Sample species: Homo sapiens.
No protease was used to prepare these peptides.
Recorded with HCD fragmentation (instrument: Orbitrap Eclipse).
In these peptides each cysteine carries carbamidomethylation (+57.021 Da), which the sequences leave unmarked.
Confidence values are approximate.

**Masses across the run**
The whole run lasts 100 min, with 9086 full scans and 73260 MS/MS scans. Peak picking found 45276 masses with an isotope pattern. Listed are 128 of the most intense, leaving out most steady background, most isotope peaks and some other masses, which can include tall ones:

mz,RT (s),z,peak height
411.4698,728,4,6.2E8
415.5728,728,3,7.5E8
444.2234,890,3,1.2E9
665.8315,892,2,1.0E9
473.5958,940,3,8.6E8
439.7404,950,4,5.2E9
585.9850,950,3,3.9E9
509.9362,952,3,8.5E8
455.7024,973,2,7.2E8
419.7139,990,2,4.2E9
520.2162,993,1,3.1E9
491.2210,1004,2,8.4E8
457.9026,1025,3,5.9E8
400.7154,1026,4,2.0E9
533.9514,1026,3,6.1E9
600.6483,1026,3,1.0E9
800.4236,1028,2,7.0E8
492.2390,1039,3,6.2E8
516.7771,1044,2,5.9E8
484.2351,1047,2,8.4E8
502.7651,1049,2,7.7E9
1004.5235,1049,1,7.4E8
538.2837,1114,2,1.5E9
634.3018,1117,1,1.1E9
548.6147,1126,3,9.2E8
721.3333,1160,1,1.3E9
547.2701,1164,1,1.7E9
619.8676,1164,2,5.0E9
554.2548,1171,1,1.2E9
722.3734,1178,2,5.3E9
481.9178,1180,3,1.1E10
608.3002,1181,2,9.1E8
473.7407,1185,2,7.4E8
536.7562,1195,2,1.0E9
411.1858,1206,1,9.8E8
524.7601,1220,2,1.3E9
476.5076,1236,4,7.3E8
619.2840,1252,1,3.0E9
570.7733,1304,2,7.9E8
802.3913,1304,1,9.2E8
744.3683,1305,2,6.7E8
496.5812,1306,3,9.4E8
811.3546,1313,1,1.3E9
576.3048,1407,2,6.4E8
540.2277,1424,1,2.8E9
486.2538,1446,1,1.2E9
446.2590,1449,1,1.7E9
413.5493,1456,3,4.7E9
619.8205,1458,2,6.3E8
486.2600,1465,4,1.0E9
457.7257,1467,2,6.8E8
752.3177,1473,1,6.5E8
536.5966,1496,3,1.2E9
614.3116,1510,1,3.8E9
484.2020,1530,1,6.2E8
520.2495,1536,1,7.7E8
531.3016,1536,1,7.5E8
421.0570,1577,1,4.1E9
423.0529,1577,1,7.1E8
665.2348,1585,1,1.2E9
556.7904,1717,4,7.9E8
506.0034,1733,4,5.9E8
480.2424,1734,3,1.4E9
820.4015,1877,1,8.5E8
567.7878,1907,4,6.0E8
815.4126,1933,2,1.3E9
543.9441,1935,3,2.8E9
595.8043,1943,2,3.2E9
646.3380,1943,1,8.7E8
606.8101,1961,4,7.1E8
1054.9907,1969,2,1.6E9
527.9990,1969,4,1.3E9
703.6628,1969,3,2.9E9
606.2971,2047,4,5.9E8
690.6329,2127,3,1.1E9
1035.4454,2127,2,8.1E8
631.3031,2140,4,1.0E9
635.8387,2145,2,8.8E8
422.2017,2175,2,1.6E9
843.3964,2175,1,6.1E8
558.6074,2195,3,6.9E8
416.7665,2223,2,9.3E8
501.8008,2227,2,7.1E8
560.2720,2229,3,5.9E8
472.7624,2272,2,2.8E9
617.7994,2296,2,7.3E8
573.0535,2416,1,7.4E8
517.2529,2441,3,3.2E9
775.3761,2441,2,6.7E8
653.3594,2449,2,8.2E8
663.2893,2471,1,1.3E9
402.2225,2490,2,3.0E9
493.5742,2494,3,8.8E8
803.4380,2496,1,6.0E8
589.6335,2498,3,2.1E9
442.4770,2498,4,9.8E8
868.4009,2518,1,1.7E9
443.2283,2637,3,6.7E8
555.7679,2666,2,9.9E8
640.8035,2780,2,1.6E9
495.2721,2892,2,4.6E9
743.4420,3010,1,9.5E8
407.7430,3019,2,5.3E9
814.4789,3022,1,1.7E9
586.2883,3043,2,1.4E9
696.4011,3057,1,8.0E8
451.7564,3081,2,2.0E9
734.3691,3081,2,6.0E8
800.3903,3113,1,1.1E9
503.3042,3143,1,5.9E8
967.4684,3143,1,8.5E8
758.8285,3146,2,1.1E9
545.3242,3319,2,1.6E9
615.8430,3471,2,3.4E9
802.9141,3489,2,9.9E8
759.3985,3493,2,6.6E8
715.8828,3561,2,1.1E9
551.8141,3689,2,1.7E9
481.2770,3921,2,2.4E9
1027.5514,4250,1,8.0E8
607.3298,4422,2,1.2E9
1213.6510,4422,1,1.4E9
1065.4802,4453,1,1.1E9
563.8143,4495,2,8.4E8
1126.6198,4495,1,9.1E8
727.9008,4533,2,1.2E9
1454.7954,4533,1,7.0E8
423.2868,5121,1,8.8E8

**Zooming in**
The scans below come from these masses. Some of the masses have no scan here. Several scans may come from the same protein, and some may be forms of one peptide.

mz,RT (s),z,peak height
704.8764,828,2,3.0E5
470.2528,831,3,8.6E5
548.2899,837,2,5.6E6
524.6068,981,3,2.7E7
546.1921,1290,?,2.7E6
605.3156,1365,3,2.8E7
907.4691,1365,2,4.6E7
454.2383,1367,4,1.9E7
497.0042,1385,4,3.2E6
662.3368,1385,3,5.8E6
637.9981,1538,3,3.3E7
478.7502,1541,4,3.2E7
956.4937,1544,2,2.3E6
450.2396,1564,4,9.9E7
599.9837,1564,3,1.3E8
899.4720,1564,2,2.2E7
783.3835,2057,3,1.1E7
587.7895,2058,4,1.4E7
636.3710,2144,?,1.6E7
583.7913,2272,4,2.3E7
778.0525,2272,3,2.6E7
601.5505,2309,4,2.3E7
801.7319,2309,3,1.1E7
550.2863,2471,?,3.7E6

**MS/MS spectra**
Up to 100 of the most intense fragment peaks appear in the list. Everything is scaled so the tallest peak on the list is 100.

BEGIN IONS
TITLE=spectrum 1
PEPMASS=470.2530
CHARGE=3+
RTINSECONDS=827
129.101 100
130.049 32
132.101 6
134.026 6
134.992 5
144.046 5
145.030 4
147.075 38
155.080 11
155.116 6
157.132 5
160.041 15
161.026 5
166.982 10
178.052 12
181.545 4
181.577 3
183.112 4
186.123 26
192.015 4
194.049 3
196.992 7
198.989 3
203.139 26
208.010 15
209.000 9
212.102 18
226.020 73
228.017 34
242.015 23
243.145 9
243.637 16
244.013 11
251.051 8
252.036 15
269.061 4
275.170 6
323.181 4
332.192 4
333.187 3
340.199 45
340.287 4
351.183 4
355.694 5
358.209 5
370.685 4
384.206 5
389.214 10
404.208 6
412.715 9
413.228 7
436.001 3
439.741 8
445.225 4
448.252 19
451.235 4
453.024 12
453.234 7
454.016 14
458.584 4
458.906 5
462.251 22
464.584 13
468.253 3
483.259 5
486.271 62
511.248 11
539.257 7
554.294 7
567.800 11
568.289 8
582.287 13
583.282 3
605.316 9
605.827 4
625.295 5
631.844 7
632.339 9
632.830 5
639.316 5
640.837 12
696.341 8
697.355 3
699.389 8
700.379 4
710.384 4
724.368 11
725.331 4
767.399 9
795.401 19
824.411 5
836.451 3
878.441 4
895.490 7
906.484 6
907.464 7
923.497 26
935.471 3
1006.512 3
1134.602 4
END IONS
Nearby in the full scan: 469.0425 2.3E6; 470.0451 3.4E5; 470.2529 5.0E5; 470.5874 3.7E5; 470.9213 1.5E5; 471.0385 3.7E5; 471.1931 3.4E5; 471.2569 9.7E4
Ranking: {"KAGKGMHGGVPGGKQ": "99%"}
Protein: Extracellular glycoprotein lacritin (LACRT, Q9GZZ8)
What each peak is: 147.075 y_1+ +Q | 275.170 y_2+ +K | 332.192 y_3+ +G | 389.214 y_4+ +G | 486.271 y_5+ +P | 243.637 y_5++ | 699.389 y_8+ +GGV | 836.451 y_9+ +H | 605.316 y_13++ | 640.837 y_14++ +A | 710.384 b_7+ | 355.694 b_7++ | 767.399 b_8+ +G | 384.206 b_8++ | 824.411 b_9+ +G | 412.715 b_9++ | 923.497 b_10+ +V | 462.251 b_10++ | 1134.602 b_13+ +PGG | 567.800 b_13++ | 631.844 b_14++ +K | 130.049 y_1-NH3+ | 568.289 y_12-NH3++ | 183.112 b_2-NH3+ | 404.208 b_9-NH3++ | 906.484 b_10-NH3+ | 453.234 b_10-H2O++ | 464.584 parent-NH3+++ | 212.102 internal PGG | 243.145 internal GKG | 340.199 internal PGGK | 351.183 internal HGGV

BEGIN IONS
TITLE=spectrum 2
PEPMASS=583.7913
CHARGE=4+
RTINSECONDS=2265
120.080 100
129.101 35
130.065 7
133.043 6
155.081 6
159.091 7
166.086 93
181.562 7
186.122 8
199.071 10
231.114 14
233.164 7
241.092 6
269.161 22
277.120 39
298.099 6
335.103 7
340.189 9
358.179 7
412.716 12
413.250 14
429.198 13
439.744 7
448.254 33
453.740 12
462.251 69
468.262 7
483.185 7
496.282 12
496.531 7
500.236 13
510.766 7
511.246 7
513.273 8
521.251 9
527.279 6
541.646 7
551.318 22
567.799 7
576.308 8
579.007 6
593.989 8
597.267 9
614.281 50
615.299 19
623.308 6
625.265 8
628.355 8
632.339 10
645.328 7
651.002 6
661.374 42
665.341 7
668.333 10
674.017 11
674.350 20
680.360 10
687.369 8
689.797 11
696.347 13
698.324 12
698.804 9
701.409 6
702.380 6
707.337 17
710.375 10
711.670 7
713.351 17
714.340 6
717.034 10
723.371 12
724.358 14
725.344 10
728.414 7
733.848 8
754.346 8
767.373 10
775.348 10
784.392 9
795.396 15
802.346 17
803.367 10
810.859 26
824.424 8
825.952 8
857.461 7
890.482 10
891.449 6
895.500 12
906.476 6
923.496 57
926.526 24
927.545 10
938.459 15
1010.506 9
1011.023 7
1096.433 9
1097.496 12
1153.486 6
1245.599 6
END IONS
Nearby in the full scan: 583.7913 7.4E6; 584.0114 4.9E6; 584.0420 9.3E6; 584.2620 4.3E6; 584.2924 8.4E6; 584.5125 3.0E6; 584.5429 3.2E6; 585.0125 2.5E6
Against scan 1, the neutral mass is about 923.40 Da heavier. The peaks in common include that scan's b_7+, b_9+, b_9++, b_10+, b_10++ and b_13++.
Ranking: {"KAGKGMHGGVPGGKQFIENGSEF": "99%"}
Protein: Extracellular glycoprotein lacritin (LACRT, Q9GZZ8)
What each peak is: 166.086 y_1+ +F | 711.670 y_21+++ | 710.375 b_7+ | 824.424 b_9+ +GG | 412.716 b_9++ | 923.496 b_10+ +V | 462.251 b_10++ | 510.766 b_11++ +P | 567.799 b_13++ +GG | 513.273 b_16+++ +KQF | 825.952 b_17++ +I | 890.482 b_18++ +E | 593.989 b_18+++ | 651.002 b_20+++ +NG | 277.120 y_2-H2O+ | 803.367 y_16-NH3++ | 120.080 b_3-H2O++ | 906.476 b_10-NH3+ | 453.740 b_10-NH3++ | 687.369 b_15-NH3++ | 1010.506 b_21-H2O++ | 1011.023 b_21-NH3++ | 895.500 a_10+ | 468.262 internal PGGKQ

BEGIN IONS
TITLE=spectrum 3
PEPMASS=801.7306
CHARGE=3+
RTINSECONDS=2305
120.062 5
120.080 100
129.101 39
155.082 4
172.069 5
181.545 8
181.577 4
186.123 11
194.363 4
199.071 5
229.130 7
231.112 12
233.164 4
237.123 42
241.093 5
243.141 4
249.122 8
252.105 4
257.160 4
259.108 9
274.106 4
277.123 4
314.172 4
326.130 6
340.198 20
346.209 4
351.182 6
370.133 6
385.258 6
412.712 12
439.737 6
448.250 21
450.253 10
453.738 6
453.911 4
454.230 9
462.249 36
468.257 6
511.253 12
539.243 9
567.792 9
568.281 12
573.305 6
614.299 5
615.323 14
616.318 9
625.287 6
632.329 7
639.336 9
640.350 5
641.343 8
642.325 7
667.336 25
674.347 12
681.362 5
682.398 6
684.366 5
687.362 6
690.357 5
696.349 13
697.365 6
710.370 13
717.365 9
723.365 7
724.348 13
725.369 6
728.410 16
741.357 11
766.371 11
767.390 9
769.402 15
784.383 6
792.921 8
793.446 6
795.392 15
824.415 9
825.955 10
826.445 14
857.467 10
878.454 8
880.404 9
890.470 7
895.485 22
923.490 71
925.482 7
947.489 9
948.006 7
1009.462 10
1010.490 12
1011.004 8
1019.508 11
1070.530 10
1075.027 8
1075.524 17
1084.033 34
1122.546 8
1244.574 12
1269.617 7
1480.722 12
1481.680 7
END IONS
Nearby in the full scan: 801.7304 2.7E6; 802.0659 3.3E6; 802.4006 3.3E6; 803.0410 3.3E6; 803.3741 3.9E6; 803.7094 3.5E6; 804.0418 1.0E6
Compared with scan 2, this peptide measures about 71.03 Da heavier. Shared peaks include scan 2's b_7+, b_9+, b_9++, b_10+, b_10++, b_13++, b_17++ and b_18++. Moved by the same mass: that scan's y_1+ to 237.123 (y_2+ here).
Ranking: {"KAGKGMHGGVPGGKQFIENGSEFA": "99%"}
Protein: Extracellular glycoprotein lacritin (LACRT, Q9GZZ8)
What each peak is: 237.123 y_2+ +FA | 1269.617 y_11+ | 1480.722 y_14+ +PGG | 257.160 b_3+ +KAG | 385.258 b_4+ +K | 710.370 b_7+ +GMH | 767.390 b_8+ +G | 824.415 b_9+ +G | 412.712 b_9++ | 923.490 b_10+ +V | 462.249 b_10++ | 567.792 b_13++ +PGG | 769.402 b_16++ +KQF | 825.955 b_17++ +I | 890.470 b_18++ +E | 947.489 b_19++ +N | 1019.508 b_21++ +GS | 1084.033 b_22++ +E | 120.080 b_3-H2O++ | 453.738 b_10-NH3++ | 687.362 b_15-NH3++ | 1011.004 b_21-NH3++ | 1075.027 b_22-H2O++ | 1075.524 b_22-NH3++ | 895.485 a_10+ | 155.082 internal PG | 186.123 internal GK | 340.198 internal PGGK | 468.257 internal PGGKQ | 615.323 internal PGGKQF

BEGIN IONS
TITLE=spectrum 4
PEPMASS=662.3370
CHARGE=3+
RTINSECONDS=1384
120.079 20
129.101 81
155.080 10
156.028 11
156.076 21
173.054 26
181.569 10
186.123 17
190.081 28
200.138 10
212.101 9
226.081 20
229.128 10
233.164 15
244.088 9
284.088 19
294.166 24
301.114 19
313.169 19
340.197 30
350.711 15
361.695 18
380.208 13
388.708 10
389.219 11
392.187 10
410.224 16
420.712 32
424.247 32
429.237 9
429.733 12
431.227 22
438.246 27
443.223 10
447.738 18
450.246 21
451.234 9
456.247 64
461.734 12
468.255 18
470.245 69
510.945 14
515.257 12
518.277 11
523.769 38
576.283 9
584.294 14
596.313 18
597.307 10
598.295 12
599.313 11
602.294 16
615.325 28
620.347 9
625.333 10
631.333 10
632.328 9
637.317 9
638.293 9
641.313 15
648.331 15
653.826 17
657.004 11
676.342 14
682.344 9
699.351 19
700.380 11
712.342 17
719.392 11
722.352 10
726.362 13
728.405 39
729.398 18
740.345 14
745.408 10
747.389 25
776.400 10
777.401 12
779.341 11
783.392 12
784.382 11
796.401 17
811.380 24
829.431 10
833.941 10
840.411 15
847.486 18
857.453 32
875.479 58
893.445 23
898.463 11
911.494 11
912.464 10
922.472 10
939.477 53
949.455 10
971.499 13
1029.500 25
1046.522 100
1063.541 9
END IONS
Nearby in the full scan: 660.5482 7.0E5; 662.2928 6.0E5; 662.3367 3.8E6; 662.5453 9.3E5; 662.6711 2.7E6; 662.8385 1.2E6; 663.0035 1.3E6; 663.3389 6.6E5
Ranking: {"KAGKGM(ox)HGGVPGGKQFIENG": "90%"}
Protein: Extracellular glycoprotein lacritin (LACRT, Q9GZZ8)
What each peak is: 190.081 y_2+ +NG | 949.455 y_9+ | 1046.522 y_10+ +P | 523.769 y_10++ | 893.445 y_18++ | 200.138 b_2+ +KA | 726.362 b_7+ | 783.392 b_8+ +G | 840.411 b_9+ +G | 420.712 b_9++ | 939.477 b_10+ +V | 470.245 b_10++ | 777.401 b_16++ | 833.941 b_17++ +I | 898.463 b_18++ +E | 173.054 y_2-NH3+ | 301.114 y_3-H2O+ | 1029.500 y_10-NH3+ | 515.257 y_10-NH3++ | 120.079 b_3-H2O++ | 719.392 b_8-CH4SO+ | 875.479 b_10-CH4SO+ | 461.734 b_10-NH3++ | 631.333 b_14-NH3++ | 212.101 internal PGG | 340.197 internal PGGK | 389.219 internal QFI | 468.255 internal PGGKQ | 615.325 internal PGGKQF

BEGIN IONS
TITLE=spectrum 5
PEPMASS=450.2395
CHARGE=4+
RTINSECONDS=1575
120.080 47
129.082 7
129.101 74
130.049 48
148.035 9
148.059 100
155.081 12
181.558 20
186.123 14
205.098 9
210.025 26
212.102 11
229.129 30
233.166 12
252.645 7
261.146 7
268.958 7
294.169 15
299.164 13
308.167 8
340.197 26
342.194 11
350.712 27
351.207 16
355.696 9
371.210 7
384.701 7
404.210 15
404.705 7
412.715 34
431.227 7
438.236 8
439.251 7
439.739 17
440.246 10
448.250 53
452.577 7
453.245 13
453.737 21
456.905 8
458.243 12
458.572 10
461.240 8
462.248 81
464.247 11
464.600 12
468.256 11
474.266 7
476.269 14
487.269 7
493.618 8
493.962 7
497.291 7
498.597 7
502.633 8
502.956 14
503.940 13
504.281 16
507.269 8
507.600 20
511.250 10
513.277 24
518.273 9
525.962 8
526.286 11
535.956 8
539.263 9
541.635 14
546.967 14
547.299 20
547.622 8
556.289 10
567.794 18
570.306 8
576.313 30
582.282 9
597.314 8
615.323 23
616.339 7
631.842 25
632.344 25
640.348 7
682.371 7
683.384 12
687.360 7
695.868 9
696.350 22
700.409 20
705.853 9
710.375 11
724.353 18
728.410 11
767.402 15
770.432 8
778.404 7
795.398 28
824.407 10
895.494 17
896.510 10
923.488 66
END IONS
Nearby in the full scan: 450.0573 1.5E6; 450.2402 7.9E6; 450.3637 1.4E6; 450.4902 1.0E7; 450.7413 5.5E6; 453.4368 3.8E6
Compared with scan 1, the neutral mass is about 389.19 Da heavier. The peaks in common include that scan's b_7++, b_8+, b_9+, b_9++, b_10+, b_10++, b_13++ and b_14++. Moved by the same mass, divided by the ion's charge: scan 1's y_4+ to 778.404 (y_7+ here), y_5++ to 438.236 (y_8++ here).
Ranking: {"KAGKGMHGGVPGGKQFIE": "99%"}
Protein: Extracellular glycoprotein lacritin (LACRT, Q9GZZ8)
What each peak is: 148.059 y_1+ +E | 261.146 y_2+ +I | 778.404 y_7+ | 438.236 y_8++ +P | 129.082 b_3++ +KAG | 710.375 b_7+ | 355.696 b_7++ | 767.402 b_8+ +G | 824.407 b_9+ +G | 412.715 b_9++ | 923.488 b_10+ +V | 462.248 b_10++ | 567.794 b_13++ +PGG | 631.842 b_14++ +K | 695.868 b_15++ +Q | 464.247 b_15+++ | 513.277 b_16+++ +F | 130.049 y_1-H2O+ | 507.269 y_10-H2O++ | 120.080 b_3-H2O++ | 556.289 b_6-NH3+ | 453.245 b_10-H2O++ | 453.737 b_10-NH3++ | 687.360 b_15-NH3++ | 895.494 a_10+ | 212.102 internal PGG | 340.197 internal PGGK | 468.256 internal PGGKQ | 615.323 internal PGGKQF | 632.344 b_14++ iso1

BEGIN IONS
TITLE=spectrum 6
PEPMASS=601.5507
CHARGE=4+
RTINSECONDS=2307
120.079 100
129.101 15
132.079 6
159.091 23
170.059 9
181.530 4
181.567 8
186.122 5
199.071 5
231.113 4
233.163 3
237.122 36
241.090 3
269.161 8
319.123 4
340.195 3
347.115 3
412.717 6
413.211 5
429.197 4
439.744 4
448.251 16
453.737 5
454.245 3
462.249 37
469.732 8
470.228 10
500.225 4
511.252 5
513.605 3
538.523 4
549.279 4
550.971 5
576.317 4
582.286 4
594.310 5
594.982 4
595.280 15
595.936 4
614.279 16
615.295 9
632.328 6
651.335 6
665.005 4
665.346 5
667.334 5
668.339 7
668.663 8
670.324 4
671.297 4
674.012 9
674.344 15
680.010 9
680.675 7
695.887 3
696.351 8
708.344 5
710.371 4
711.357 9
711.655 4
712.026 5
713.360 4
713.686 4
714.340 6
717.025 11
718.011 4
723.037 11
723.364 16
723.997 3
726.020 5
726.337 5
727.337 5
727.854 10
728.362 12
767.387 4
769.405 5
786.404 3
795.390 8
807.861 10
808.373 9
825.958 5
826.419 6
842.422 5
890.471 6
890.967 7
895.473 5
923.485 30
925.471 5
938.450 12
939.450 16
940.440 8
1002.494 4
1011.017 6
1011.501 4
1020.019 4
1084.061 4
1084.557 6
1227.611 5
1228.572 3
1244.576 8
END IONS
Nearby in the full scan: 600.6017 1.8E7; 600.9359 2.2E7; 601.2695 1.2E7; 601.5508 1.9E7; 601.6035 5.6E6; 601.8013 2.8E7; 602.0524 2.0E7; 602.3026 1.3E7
Same neutral mass as scan 3, at another charge and at about the same time. Shared peaks include scan 3's b_8+, b_9++, b_10+, b_10++, b_16++, b_17++, b_18++ and y_2+.
Ranking: {"KAGKGMHGGVPGGKQFIENGSEFA": "90%"}
Protein: Extracellular glycoprotein lacritin (LACRT, Q9GZZ8)
What each peak is: 237.122 y_2+ +FA | 710.371 b_7+ | 767.387 b_8+ +G | 412.717 b_9++ +G | 923.485 b_10+ +V | 462.249 b_10++ | 769.405 b_16++ | 825.958 b_17++ +I | 550.971 b_17+++ | 890.471 b_18++ +E | 680.010 b_21+++ +NGS | 1084.061 b_22++ +E | 723.037 b_22+++ | 120.079 b_3-H2O++ | 453.737 b_10-NH3++ | 1011.017 b_21-NH3++ | 890.967 b_18++ iso1 | 1084.557 b_22++ iso1

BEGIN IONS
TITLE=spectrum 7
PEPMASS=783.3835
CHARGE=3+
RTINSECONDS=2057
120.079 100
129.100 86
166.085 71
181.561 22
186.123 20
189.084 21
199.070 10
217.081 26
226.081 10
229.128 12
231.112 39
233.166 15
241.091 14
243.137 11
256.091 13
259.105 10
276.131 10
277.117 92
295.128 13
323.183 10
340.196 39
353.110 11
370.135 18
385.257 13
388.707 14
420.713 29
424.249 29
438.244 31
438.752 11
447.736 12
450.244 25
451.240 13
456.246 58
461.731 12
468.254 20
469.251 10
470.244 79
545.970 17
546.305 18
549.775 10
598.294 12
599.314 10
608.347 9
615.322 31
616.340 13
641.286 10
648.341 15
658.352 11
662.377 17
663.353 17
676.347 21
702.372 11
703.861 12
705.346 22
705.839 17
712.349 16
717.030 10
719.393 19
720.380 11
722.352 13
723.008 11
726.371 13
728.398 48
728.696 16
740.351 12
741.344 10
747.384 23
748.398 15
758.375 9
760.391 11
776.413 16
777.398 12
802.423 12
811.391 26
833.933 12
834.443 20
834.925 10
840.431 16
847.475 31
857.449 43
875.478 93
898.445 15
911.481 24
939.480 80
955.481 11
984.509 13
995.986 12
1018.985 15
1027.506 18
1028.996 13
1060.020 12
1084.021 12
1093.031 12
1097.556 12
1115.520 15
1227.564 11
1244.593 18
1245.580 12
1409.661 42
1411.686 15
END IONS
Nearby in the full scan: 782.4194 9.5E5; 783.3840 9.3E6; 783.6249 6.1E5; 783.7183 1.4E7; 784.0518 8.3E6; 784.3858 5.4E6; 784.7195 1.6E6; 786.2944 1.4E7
Relative to scan 2, this peptide measures about 15.99 Da heavier. Shared peaks include that scan's y_1+. Shifted by that mass, divided by the ion's charge: scan 2's b_7+ to 726.371, b_9+ to 840.431, b_9++ to 420.713, b_10+ to 939.480, b_10++ to 470.244.
Ranking: {"KAGKGM(ox)HGGVPGGKQFIENGSEF": "90%"}
Protein: Extracellular glycoprotein lacritin (LACRT, Q9GZZ8)
What each peak is: 166.085 y_1+ +F | 295.128 y_2+ +E | 1409.661 y_13+ | 705.346 y_13++ | 385.257 b_4+ | 726.371 b_7+ +GM(ox)H | 840.431 b_9+ +GG | 420.713 b_9++ | 939.480 b_10+ +V | 470.244 b_10++ | 703.861 b_15++ | 777.398 b_16++ +F | 833.933 b_17++ +I | 955.481 b_19++ +EN | 1027.506 b_21++ +GS | 277.117 y_2-H2O+ | 120.079 b_3-H2O++ | 719.393 b_8-CH4SO+ | 776.413 b_9-CH4SO+ | 875.478 b_10-CH4SO+ | 461.731 b_10-NH3++ | 1018.985 b_21-NH3++ | 911.481 a_10+ | 241.091 internal NGS-H2O | 259.105 internal NGS | 340.196 internal PGGK | 468.254 internal PGGKQ | 615.322 internal PGGKQF

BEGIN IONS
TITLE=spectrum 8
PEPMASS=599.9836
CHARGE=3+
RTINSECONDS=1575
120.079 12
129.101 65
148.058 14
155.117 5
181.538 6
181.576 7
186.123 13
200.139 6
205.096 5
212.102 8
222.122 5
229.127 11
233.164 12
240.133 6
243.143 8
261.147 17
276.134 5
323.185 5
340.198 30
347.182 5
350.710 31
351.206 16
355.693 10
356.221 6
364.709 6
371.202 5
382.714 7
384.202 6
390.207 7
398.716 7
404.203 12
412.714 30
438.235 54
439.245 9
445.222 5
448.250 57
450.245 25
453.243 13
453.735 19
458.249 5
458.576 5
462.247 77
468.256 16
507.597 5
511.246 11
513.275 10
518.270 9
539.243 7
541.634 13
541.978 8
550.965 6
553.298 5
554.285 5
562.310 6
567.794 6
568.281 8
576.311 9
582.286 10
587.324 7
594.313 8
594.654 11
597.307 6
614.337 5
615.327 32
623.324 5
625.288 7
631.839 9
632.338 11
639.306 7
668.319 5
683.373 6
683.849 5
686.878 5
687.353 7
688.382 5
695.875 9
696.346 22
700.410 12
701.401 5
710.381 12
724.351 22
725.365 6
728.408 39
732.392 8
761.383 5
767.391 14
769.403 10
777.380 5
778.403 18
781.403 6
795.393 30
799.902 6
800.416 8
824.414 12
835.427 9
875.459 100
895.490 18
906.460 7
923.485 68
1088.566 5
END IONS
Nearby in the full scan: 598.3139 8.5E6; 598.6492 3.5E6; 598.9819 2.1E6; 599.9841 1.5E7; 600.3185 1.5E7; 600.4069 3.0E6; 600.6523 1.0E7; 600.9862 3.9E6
The same neutral mass as scan 5, in a different charge state and at about the same time. Shared peaks include that scan's b_10++, b_13++, b_14++, b_15++, y_1+, y_2+, y_7+ and y_8++.
Ranking: {"KAGKGMHGGVPGGKQFIE": "99%"}
Protein: Extracellular glycoprotein lacritin (LACRT, Q9GZZ8)
What each peak is: 148.058 y_1+ +E | 261.147 y_2+ +I | 778.403 y_7+ | 875.459 y_8+ +P | 438.235 y_8++ | 1088.566 y_11+ +GGV | 799.902 y_16++ | 835.427 y_17++ +A | 200.139 b_2+ +KA | 710.381 b_7+ | 355.693 b_7++ | 767.391 b_8+ +G | 384.202 b_8++ | 824.414 b_9+ +G | 412.714 b_9++ | 923.485 b_10+ +V | 462.247 b_10++ | 567.794 b_13++ +PGG | 631.839 b_14++ +K | 695.875 b_15++ +Q | 769.403 b_16++ +F | 390.207 y_3-H2O+ | 518.270 y_4-H2O+ | 761.383 y_7-NH3+ | 240.133 b_3-NH3+ | 120.079 b_3-H2O++ | 347.182 b_7-NH3++ | 404.203 b_9-NH3++ | 906.460 b_10-NH3+ | 453.243 b_10-H2O++ | 453.735 b_10-NH3++ | 623.324 b_14-NH3++ | 686.878 b_15-H2O++ | 687.353 b_15-NH3++ | 895.490 a_10+ | 594.313 parent-NH3+++ | 186.123 internal GK | 212.102 internal PGG | 243.143 internal GKG | 276.134 internal QF | 340.198 internal PGGK | 371.202 internal GGKQ | 468.256 internal PGGKQ | 615.327 internal PGGKQF | 594.654 parent-NH3+++ iso1 | 632.338 b_14++ iso1

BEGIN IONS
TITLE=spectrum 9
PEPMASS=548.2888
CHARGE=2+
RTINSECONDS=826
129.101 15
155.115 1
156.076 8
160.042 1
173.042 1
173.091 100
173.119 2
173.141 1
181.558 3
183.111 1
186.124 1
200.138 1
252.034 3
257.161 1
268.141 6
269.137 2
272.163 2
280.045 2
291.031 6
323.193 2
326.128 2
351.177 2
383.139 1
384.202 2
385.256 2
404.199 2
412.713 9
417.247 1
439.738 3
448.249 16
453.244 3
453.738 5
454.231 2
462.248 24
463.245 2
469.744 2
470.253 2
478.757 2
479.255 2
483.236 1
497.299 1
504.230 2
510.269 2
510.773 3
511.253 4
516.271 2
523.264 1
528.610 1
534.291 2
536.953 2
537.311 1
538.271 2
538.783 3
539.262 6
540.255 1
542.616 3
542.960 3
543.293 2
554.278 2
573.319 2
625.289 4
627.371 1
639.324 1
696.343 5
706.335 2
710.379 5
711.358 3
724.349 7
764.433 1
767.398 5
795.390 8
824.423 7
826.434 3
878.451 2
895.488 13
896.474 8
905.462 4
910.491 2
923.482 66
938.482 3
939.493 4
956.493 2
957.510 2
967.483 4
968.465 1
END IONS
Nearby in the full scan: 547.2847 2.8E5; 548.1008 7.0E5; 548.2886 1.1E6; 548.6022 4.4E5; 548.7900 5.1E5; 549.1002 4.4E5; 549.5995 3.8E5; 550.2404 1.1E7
Against scan 1, this peptide measures about 313.17 Da lighter. Recurring here: that scan's b_7+, b_8+, b_8++, b_9+, b_9++, b_10+ and b_10++. Moved by the same mass: that scan's y_5+ to 173.091 (y_2+ here), y_9+ to 523.264 (y_6+ here).
Ranking: {"KAGKGMHGGVPG": "99%"}
Protein: Extracellular glycoprotein lacritin (LACRT, Q9GZZ8)
What each peak is: 173.091 y_2+ +PG | 272.163 y_3+ +V | 523.264 y_6+ +HGG | 967.483 y_11+ | 200.138 b_2+ +KA | 257.161 b_3+ +G | 385.256 b_4+ +K | 573.319 b_6+ +GM | 710.379 b_7+ +H | 767.398 b_8+ +G | 384.202 b_8++ | 824.423 b_9+ +G | 412.713 b_9++ | 923.482 b_10+ +V | 462.248 b_10++ | 510.773 b_11++ +P | 183.111 b_2-NH3+ | 404.199 b_9-NH3++ | 453.244 b_10-H2O++ | 453.738 b_10-NH3++ | 895.488 a_10+ | 186.124 internal GK | 326.128 internal GMH | 351.177 internal HGGV

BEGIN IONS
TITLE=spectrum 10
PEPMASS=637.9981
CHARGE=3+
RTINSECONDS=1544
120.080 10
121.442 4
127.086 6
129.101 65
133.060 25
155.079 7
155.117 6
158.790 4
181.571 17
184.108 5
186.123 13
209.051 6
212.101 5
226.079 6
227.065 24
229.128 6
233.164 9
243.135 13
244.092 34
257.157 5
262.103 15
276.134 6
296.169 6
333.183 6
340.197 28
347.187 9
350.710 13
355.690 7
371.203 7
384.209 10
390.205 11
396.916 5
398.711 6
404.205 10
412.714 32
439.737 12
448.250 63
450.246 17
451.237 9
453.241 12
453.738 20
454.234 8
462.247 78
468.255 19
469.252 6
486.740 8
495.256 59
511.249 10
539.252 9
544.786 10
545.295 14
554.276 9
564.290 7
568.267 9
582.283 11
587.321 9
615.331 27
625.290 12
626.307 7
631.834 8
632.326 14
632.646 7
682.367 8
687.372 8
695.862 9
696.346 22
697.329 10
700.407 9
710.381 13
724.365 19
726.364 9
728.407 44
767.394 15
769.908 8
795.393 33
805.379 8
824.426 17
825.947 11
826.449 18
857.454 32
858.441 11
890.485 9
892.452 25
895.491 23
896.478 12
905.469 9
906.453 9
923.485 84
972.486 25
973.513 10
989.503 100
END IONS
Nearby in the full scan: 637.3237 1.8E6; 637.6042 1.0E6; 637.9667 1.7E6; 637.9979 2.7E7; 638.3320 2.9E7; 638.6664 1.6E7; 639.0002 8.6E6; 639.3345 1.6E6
Against scan 8, the neutral mass is about 114.04 Da heavier. The peaks in common include scan 8's b_8+, b_8++, b_9+, b_9++, b_10+, b_10++, b_14++ and b_15++. Shifted by that mass, divided by the ion's charge: scan 8's y_1+ to 262.103 (y_2+ here), y_7+ to 892.452 (y_8+ here), y_8+ to 989.503 (y_9+ here), y_8++ to 495.256 (y_9++ here).
Ranking: {"KAGKGMHGGVPGGKQFIEN": "99%"}
Protein: Extracellular glycoprotein lacritin (LACRT, Q9GZZ8)
What each peak is: 133.060 y_1+ +N | 262.103 y_2+ +E | 892.452 y_8+ | 989.503 y_9+ +P | 495.256 y_9++ | 544.786 y_10++ +V | 257.157 b_3+ +KAG | 710.381 b_7+ | 355.690 b_7++ | 767.394 b_8+ +G | 384.209 b_8++ | 824.426 b_9+ +G | 412.714 b_9++ | 923.485 b_10+ +V | 462.247 b_10++ | 631.834 b_14++ | 695.862 b_15++ +Q | 825.947 b_17++ +FI | 890.485 b_18++ +E | 244.092 y_2-H2O+ | 972.486 y_9-NH3+ | 486.740 y_9-NH3++ | 564.290 y_11-H2O++ | 120.080 b_3-H2O++ | 404.205 b_9-NH3++ | 905.469 b_10-H2O+ | 906.453 b_10-NH3+ | 453.241 b_10-H2O++ | 453.738 b_10-NH3++ | 687.372 b_15-NH3++ | 895.491 a_10+ | 632.326 parent-NH3+++ | 127.086 internal PG-CO | 155.079 internal PG | 186.123 internal GK | 212.101 internal PGG | 243.135 internal IE | 276.134 internal QF | 340.197 internal PGGK | 371.203 internal GGKQ | 468.255 internal PGGKQ | 826.449 b_17++ iso1

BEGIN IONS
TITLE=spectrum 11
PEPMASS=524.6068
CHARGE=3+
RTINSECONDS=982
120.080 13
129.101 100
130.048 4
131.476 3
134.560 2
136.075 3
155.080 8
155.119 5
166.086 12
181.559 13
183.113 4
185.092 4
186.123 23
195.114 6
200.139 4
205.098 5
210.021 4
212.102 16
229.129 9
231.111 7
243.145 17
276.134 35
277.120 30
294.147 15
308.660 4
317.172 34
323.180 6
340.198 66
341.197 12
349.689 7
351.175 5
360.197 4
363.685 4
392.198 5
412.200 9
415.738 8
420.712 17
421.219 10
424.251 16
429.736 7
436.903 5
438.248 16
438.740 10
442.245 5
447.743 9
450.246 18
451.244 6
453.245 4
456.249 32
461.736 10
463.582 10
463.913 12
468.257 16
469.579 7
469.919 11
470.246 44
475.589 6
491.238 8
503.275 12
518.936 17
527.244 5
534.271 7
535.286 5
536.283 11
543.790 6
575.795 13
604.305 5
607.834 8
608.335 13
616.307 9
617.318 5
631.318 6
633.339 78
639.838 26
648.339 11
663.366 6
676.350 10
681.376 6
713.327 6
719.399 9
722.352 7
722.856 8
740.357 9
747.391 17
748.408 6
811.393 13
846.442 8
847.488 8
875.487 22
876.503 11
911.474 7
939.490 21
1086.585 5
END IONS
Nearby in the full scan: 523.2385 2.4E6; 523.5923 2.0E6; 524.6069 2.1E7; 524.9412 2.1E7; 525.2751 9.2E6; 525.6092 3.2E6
Relative to scan 4, the neutral mass is about 413.19 Da lighter. Shared peaks include that scan's b_2+, b_9++, b_10+ and b_10++. Shifted by that mass, divided by the ion's charge: scan 4's y_10+ to 633.339 (y_6+ here), y_10++ to 317.172 (y_6++ here).
Ranking: {"KAGKGM(ox)HGGVPGGKQF": "98%"}
Protein: Extracellular glycoprotein lacritin (LACRT, Q9GZZ8)
What each peak is: 166.086 y_1+ +F | 294.147 y_2+ +Q | 536.283 y_5+ +GGK | 633.339 y_6+ +P | 317.172 y_6++ | 846.442 y_9+ +GGV | 722.352 y_15++ | 200.139 b_2+ +KA | 363.685 b_7++ | 392.198 b_8++ +G | 420.712 b_9++ +G | 939.490 b_10+ +V | 470.246 b_10++ | 575.795 b_13++ +PGG | 639.838 b_14++ +K | 276.134 y_2-H2O+ | 277.120 y_2-NH3+ | 616.307 y_6-NH3+ | 308.660 y_6-NH3++ | 183.113 b_2-NH3+ | 120.080 b_3-H2O++ | 719.399 b_8-CH4SO+ | 412.200 b_9-NH3++ | 875.487 b_10-CH4SO+ | 461.736 b_10-NH3++ | 1086.585 b_13-CH4SO+ | 631.318 b_14-NH3++ | 503.275 parent-CH4SO+++ | 518.936 parent-NH3+++ | 212.102 internal PGG | 243.145 internal GKG | 340.198 internal PGGK | 351.175 internal HGGV | 468.257 internal PGGKQ | 722.856 y_15++ iso1

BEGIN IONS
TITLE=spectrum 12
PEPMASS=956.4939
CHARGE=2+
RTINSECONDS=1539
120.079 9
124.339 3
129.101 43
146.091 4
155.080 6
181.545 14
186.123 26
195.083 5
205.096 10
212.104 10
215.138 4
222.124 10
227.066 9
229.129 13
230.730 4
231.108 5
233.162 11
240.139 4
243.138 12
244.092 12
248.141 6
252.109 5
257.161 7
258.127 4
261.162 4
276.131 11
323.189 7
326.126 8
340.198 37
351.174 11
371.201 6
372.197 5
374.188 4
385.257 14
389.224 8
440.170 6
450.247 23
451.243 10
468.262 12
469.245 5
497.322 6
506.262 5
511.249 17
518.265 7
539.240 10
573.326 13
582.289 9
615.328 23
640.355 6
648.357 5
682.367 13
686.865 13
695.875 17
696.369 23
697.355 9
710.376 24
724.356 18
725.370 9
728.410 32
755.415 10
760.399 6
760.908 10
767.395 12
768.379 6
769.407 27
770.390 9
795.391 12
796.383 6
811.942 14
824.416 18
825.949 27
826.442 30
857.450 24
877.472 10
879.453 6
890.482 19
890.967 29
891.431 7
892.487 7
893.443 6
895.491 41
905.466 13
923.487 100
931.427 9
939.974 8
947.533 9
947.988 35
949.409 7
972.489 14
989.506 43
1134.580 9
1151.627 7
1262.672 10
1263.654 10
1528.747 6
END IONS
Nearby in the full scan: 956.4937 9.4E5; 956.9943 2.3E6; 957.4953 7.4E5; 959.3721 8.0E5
Same neutral mass as scan 10, at another charge and at about the same time. Shared peaks include scan 10's b_7+, b_8+, b_9+, b_10+, b_15++, b_17++, b_18++ and y_9+.
Ranking: {"KAGKGMHGGVPGGKQFIEN": "99%"}
Protein: Extracellular glycoprotein lacritin (LACRT, Q9GZZ8)
What each peak is: 989.506 y_9+ | 257.161 b_3+ +KAG | 385.257 b_4+ +K | 573.326 b_6+ +GM | 710.376 b_7+ +H | 767.395 b_8+ +G | 824.416 b_9+ +G | 923.487 b_10+ +V | 1134.580 b_13+ +PGG | 1262.672 b_14+ +K | 695.875 b_15++ +Q | 769.407 b_16++ +F | 825.949 b_17++ +I | 890.482 b_18++ +E | 244.092 y_2-H2O+ | 760.399 y_6-H2O+ | 972.489 y_9-NH3+ | 240.139 b_3-NH3+ | 905.466 b_10-H2O+ | 686.865 b_15-H2O++ | 760.908 b_16-NH3++ | 895.491 a_10+ | 947.988 parent-NH3++ | 212.104 internal PGG | 252.109 internal HGG | 326.126 internal GMH | 340.198 internal PGGK | 374.188 internal GKGM | 518.265 internal QFIE | 615.328 internal PGGKQF | 120.079 imm(F)

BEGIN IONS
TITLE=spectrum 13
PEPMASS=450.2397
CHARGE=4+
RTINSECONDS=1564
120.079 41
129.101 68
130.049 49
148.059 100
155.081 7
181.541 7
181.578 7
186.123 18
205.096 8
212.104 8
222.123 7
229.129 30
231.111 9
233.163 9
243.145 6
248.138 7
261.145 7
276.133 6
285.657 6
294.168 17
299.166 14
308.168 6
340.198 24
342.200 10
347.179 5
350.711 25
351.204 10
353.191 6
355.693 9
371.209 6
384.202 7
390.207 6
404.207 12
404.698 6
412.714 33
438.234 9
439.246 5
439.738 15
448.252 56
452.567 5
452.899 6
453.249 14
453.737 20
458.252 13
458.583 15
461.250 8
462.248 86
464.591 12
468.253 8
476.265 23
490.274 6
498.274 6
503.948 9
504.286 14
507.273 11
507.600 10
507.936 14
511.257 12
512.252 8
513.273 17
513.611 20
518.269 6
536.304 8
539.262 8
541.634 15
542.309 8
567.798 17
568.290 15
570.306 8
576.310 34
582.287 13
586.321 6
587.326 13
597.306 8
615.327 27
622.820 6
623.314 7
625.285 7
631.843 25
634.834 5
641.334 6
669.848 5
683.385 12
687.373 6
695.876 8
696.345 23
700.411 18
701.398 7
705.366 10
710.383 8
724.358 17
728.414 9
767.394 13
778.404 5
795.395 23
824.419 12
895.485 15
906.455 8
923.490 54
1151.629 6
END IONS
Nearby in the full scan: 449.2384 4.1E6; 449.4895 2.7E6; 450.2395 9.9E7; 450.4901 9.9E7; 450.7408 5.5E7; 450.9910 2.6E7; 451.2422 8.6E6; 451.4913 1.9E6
Same neutral mass as scan 8, in a different charge state and at about the same time. Shared peaks include that scan's b_10++, b_13++, b_14++, b_15++, y_1+, y_2+, y_7+ and y_8++.
Ranking: {"KAGKGMHGGVPGGKQFIE": "99%"}
Protein: Extracellular glycoprotein lacritin (LACRT, Q9GZZ8)
What each peak is: 148.059 y_1+ +E | 261.145 y_2+ +I | 778.404 y_7+ | 438.234 y_8++ +P | 452.899 y_13+++ | 710.383 b_7+ | 355.693 b_7++ | 767.394 b_8+ +G | 384.202 b_8++ | 824.419 b_9+ +G | 412.714 b_9++ | 923.490 b_10+ +V | 462.248 b_10++ | 567.798 b_13++ +PGG | 631.843 b_14++ +K | 695.876 b_15++ +Q | 513.273 b_16+++ +F | 130.049 y_1-H2O+ | 390.207 y_3-H2O+ | 518.269 y_4-H2O+ | 507.273 y_10-H2O++ | 120.079 b_3-H2O++ | 347.179 b_7-NH3++ | 404.207 b_9-NH3++ | 906.455 b_10-NH3+ | 453.249 b_10-H2O++ | 453.737 b_10-NH3++ | 212.104 internal PGG | 243.145 internal GKG | 340.198 internal PGGK | 461.250 internal GKQF | 468.253 internal PGGKQ | 615.327 internal PGGKQF | 513.611 b_16+++ iso1

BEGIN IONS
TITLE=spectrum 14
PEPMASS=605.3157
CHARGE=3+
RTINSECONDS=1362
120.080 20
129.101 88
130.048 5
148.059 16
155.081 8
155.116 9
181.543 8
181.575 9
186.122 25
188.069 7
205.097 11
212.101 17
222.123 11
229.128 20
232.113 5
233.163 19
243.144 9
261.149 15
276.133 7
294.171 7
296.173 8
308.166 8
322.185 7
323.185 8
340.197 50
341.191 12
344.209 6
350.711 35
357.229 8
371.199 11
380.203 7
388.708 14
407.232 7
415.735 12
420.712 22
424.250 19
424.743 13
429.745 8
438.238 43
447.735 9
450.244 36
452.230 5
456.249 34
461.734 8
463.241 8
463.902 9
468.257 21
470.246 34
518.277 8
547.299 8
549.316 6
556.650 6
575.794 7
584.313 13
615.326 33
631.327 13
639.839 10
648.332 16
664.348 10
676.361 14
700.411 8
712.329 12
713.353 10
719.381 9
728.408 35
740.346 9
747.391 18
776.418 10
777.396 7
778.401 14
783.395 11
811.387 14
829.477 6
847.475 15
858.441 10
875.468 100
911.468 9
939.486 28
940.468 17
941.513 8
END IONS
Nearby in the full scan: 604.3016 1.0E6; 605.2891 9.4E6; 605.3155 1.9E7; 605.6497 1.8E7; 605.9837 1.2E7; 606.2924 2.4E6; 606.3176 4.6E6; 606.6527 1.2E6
Against scan 13, the neutral mass is about 16.00 Da heavier. Shared peaks include that scan's y_1+, y_2+, y_7+ and y_8++. Shifted by that mass, divided by the ion's charge: scan 13's b_8+ to 783.395, b_9++ to 420.712, b_10+ to 939.486, b_10++ to 470.246, b_13++ to 575.794.
Ranking: {"KAGKGM(ox)HGGVPGGKQFIE": "90%"}
Protein: Extracellular glycoprotein lacritin (LACRT, Q9GZZ8)
What each peak is: 148.059 y_1+ +E | 261.149 y_2+ +I | 778.401 y_7+ | 875.468 y_8+ +P | 438.238 y_8++ | 783.395 b_8+ | 420.712 b_9++ +G | 939.486 b_10+ +V | 470.246 b_10++ | 575.794 b_13++ +PGG | 639.839 b_14++ +K | 777.396 b_16++ +QF | 130.048 y_1-H2O+ | 858.441 y_8-NH3+ | 120.080 b_3-H2O++ | 776.418 b_9-CH4SO+ | 461.734 b_10-NH3++ | 631.327 b_14-NH3++ | 212.101 internal PGG | 243.144 internal GKG | 340.197 internal PGGK | 468.257 internal PGGKQ | 615.326 internal PGGKQF

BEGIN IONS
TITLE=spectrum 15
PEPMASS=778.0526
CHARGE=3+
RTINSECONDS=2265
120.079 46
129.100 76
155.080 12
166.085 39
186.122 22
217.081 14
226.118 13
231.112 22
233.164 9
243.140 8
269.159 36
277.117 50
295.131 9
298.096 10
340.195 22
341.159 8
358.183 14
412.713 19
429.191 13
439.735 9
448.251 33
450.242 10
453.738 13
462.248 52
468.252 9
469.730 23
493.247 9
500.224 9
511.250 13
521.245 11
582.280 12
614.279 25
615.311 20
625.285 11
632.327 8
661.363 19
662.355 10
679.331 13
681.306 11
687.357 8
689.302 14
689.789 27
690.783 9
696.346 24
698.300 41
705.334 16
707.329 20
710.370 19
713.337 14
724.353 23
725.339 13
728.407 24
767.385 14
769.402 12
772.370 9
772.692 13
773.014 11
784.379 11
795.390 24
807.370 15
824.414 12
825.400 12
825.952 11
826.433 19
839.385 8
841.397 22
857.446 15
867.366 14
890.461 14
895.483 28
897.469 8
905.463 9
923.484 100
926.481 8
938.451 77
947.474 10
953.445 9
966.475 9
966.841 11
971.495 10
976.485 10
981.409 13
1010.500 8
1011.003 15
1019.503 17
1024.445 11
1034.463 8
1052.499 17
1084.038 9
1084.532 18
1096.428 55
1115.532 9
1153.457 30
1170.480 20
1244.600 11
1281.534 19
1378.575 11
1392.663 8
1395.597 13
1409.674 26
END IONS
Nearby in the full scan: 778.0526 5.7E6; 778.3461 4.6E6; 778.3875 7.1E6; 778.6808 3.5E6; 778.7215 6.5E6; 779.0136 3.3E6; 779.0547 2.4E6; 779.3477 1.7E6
Same neutral mass as scan 2, in a different charge state and at about the same time. The peaks in common include that scan's b_7+, b_9+, b_9++, b_10+, b_10++, b_17++ and y_1+.
Ranking: {"KAGKGMHGGVPGGKQFIENGSEF": "90%"}
Protein: Extracellular glycoprotein lacritin (LACRT, Q9GZZ8)
What each peak is: 166.085 y_1+ +F | 295.131 y_2+ +E | 1409.674 y_13+ | 705.334 y_13++ | 710.370 b_7+ | 767.385 b_8+ +G | 824.414 b_9+ +G | 412.713 b_9++ | 923.484 b_10+ +V | 462.248 b_10++ | 769.402 b_16++ | 825.952 b_17++ +I | 890.461 b_18++ +E | 947.474 b_19++ +N | 1019.503 b_21++ +GS | 1084.038 b_22++ +E | 277.117 y_2-H2O+ | 1392.663 y_13-NH3+ | 696.346 y_13-H2O++ | 120.079 b_3-H2O++ | 905.463 b_10-H2O+ | 453.738 b_10-NH3++ | 687.357 b_15-NH3++ | 1010.500 b_21-H2O++ | 1011.003 b_21-NH3++ | 895.483 a_10+ | 772.370 parent-NH3+++ | 340.195 internal PGGK | 468.252 internal PGGKQ | 1084.532 b_22++ iso1

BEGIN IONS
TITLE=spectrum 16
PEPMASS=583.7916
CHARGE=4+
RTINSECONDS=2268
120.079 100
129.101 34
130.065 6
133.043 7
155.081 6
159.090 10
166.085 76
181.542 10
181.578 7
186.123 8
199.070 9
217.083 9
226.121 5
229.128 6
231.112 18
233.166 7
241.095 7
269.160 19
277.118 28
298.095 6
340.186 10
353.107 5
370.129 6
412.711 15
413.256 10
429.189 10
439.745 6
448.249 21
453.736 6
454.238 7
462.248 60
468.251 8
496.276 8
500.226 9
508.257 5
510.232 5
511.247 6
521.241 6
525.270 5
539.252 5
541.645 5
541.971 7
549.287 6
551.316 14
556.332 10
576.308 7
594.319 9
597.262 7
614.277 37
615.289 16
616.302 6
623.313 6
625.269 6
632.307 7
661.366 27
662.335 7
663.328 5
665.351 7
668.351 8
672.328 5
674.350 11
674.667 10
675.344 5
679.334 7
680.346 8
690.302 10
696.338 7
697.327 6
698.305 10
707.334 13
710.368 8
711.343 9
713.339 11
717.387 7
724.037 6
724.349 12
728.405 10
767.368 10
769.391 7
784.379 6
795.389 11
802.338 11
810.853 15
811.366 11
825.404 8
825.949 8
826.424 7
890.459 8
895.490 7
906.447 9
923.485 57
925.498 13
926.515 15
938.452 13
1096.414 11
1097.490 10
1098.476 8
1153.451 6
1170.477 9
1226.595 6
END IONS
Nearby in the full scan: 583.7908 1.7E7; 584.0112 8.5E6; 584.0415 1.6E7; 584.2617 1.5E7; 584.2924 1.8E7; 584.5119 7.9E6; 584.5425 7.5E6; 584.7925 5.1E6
The same precursor as scan 2 and at about the same time. Recurring here: that scan's b_7+, b_9++, b_10+, b_10++, b_17++ and y_1+.
Ranking: {"KAGKGMHGGVPGGKQFIENGSEF": "90%"}
Protein: Extracellular glycoprotein lacritin (LACRT, Q9GZZ8)
What each peak is: 166.085 y_1+ +F | 710.368 b_7+ | 412.711 b_9++ +GG | 923.485 b_10+ +V | 462.248 b_10++ | 769.391 b_16++ | 825.949 b_17++ +I | 890.459 b_18++ +E | 277.118 y_2-H2O+ | 696.338 y_13-H2O++ | 120.079 b_3-H2O++ | 906.447 b_10-NH3+ | 453.736 b_10-NH3++ | 623.313 b_14-NH3++ | 895.490 a_10+ | 468.251 internal PGGKQ

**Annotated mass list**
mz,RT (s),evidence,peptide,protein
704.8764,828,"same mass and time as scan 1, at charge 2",KAGKGMHGGVPGGKQ,LACRT
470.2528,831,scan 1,KAGKGMHGGVPGGKQ,LACRT
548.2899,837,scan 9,KAGKGMHGGVPG,LACRT
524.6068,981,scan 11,KAGKGM(ox)HGGVPGGKQF,LACRT
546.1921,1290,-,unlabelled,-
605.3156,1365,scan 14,KAGKGM(ox)HGGVPGGKQFIE,LACRT
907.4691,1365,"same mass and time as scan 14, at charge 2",KAGKGM(ox)HGGVPGGKQFIE,LACRT
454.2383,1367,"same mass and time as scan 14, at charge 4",KAGKGM(ox)HGGVPGGKQFIE,LACRT
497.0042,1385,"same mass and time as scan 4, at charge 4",KAGKGM(ox)HGGVPGGKQFIENG,LACRT
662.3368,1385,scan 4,KAGKGM(ox)HGGVPGGKQFIENG,LACRT
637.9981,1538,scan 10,KAGKGMHGGVPGGKQFIEN,LACRT
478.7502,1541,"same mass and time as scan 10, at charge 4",KAGKGMHGGVPGGKQFIEN,LACRT
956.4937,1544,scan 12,KAGKGMHGGVPGGKQFIEN,LACRT
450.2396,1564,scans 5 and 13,KAGKGMHGGVPGGKQFIE,LACRT
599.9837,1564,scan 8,KAGKGMHGGVPGGKQFIE,LACRT
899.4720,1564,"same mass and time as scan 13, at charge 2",KAGKGMHGGVPGGKQFIE,LACRT
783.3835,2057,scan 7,KAGKGM(ox)HGGVPGGKQFIENGSEF,LACRT
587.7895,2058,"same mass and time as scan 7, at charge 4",KAGKGM(ox)HGGVPGGKQFIENGSEF,LACRT
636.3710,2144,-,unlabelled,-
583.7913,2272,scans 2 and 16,KAGKGMHGGVPGGKQFIENGSEF,LACRT
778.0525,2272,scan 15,KAGKGMHGGVPGGKQFIENGSEF,LACRT
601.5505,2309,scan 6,KAGKGMHGGVPGGKQFIENGSEFA,LACRT
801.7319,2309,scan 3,KAGKGMHGGVPGGKQFIENGSEFA,LACRT
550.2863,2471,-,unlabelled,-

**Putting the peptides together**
- Scans 1, 2, 3, 4, 5, 6, 7, 8, 9, 10, 11, 12, 13, 14, 15 and 16: 8 peptides of Extracellular glycoprotein lacritin (LACRT, Q9GZZ8). These scans cover residues 101-124 of its 138 residues.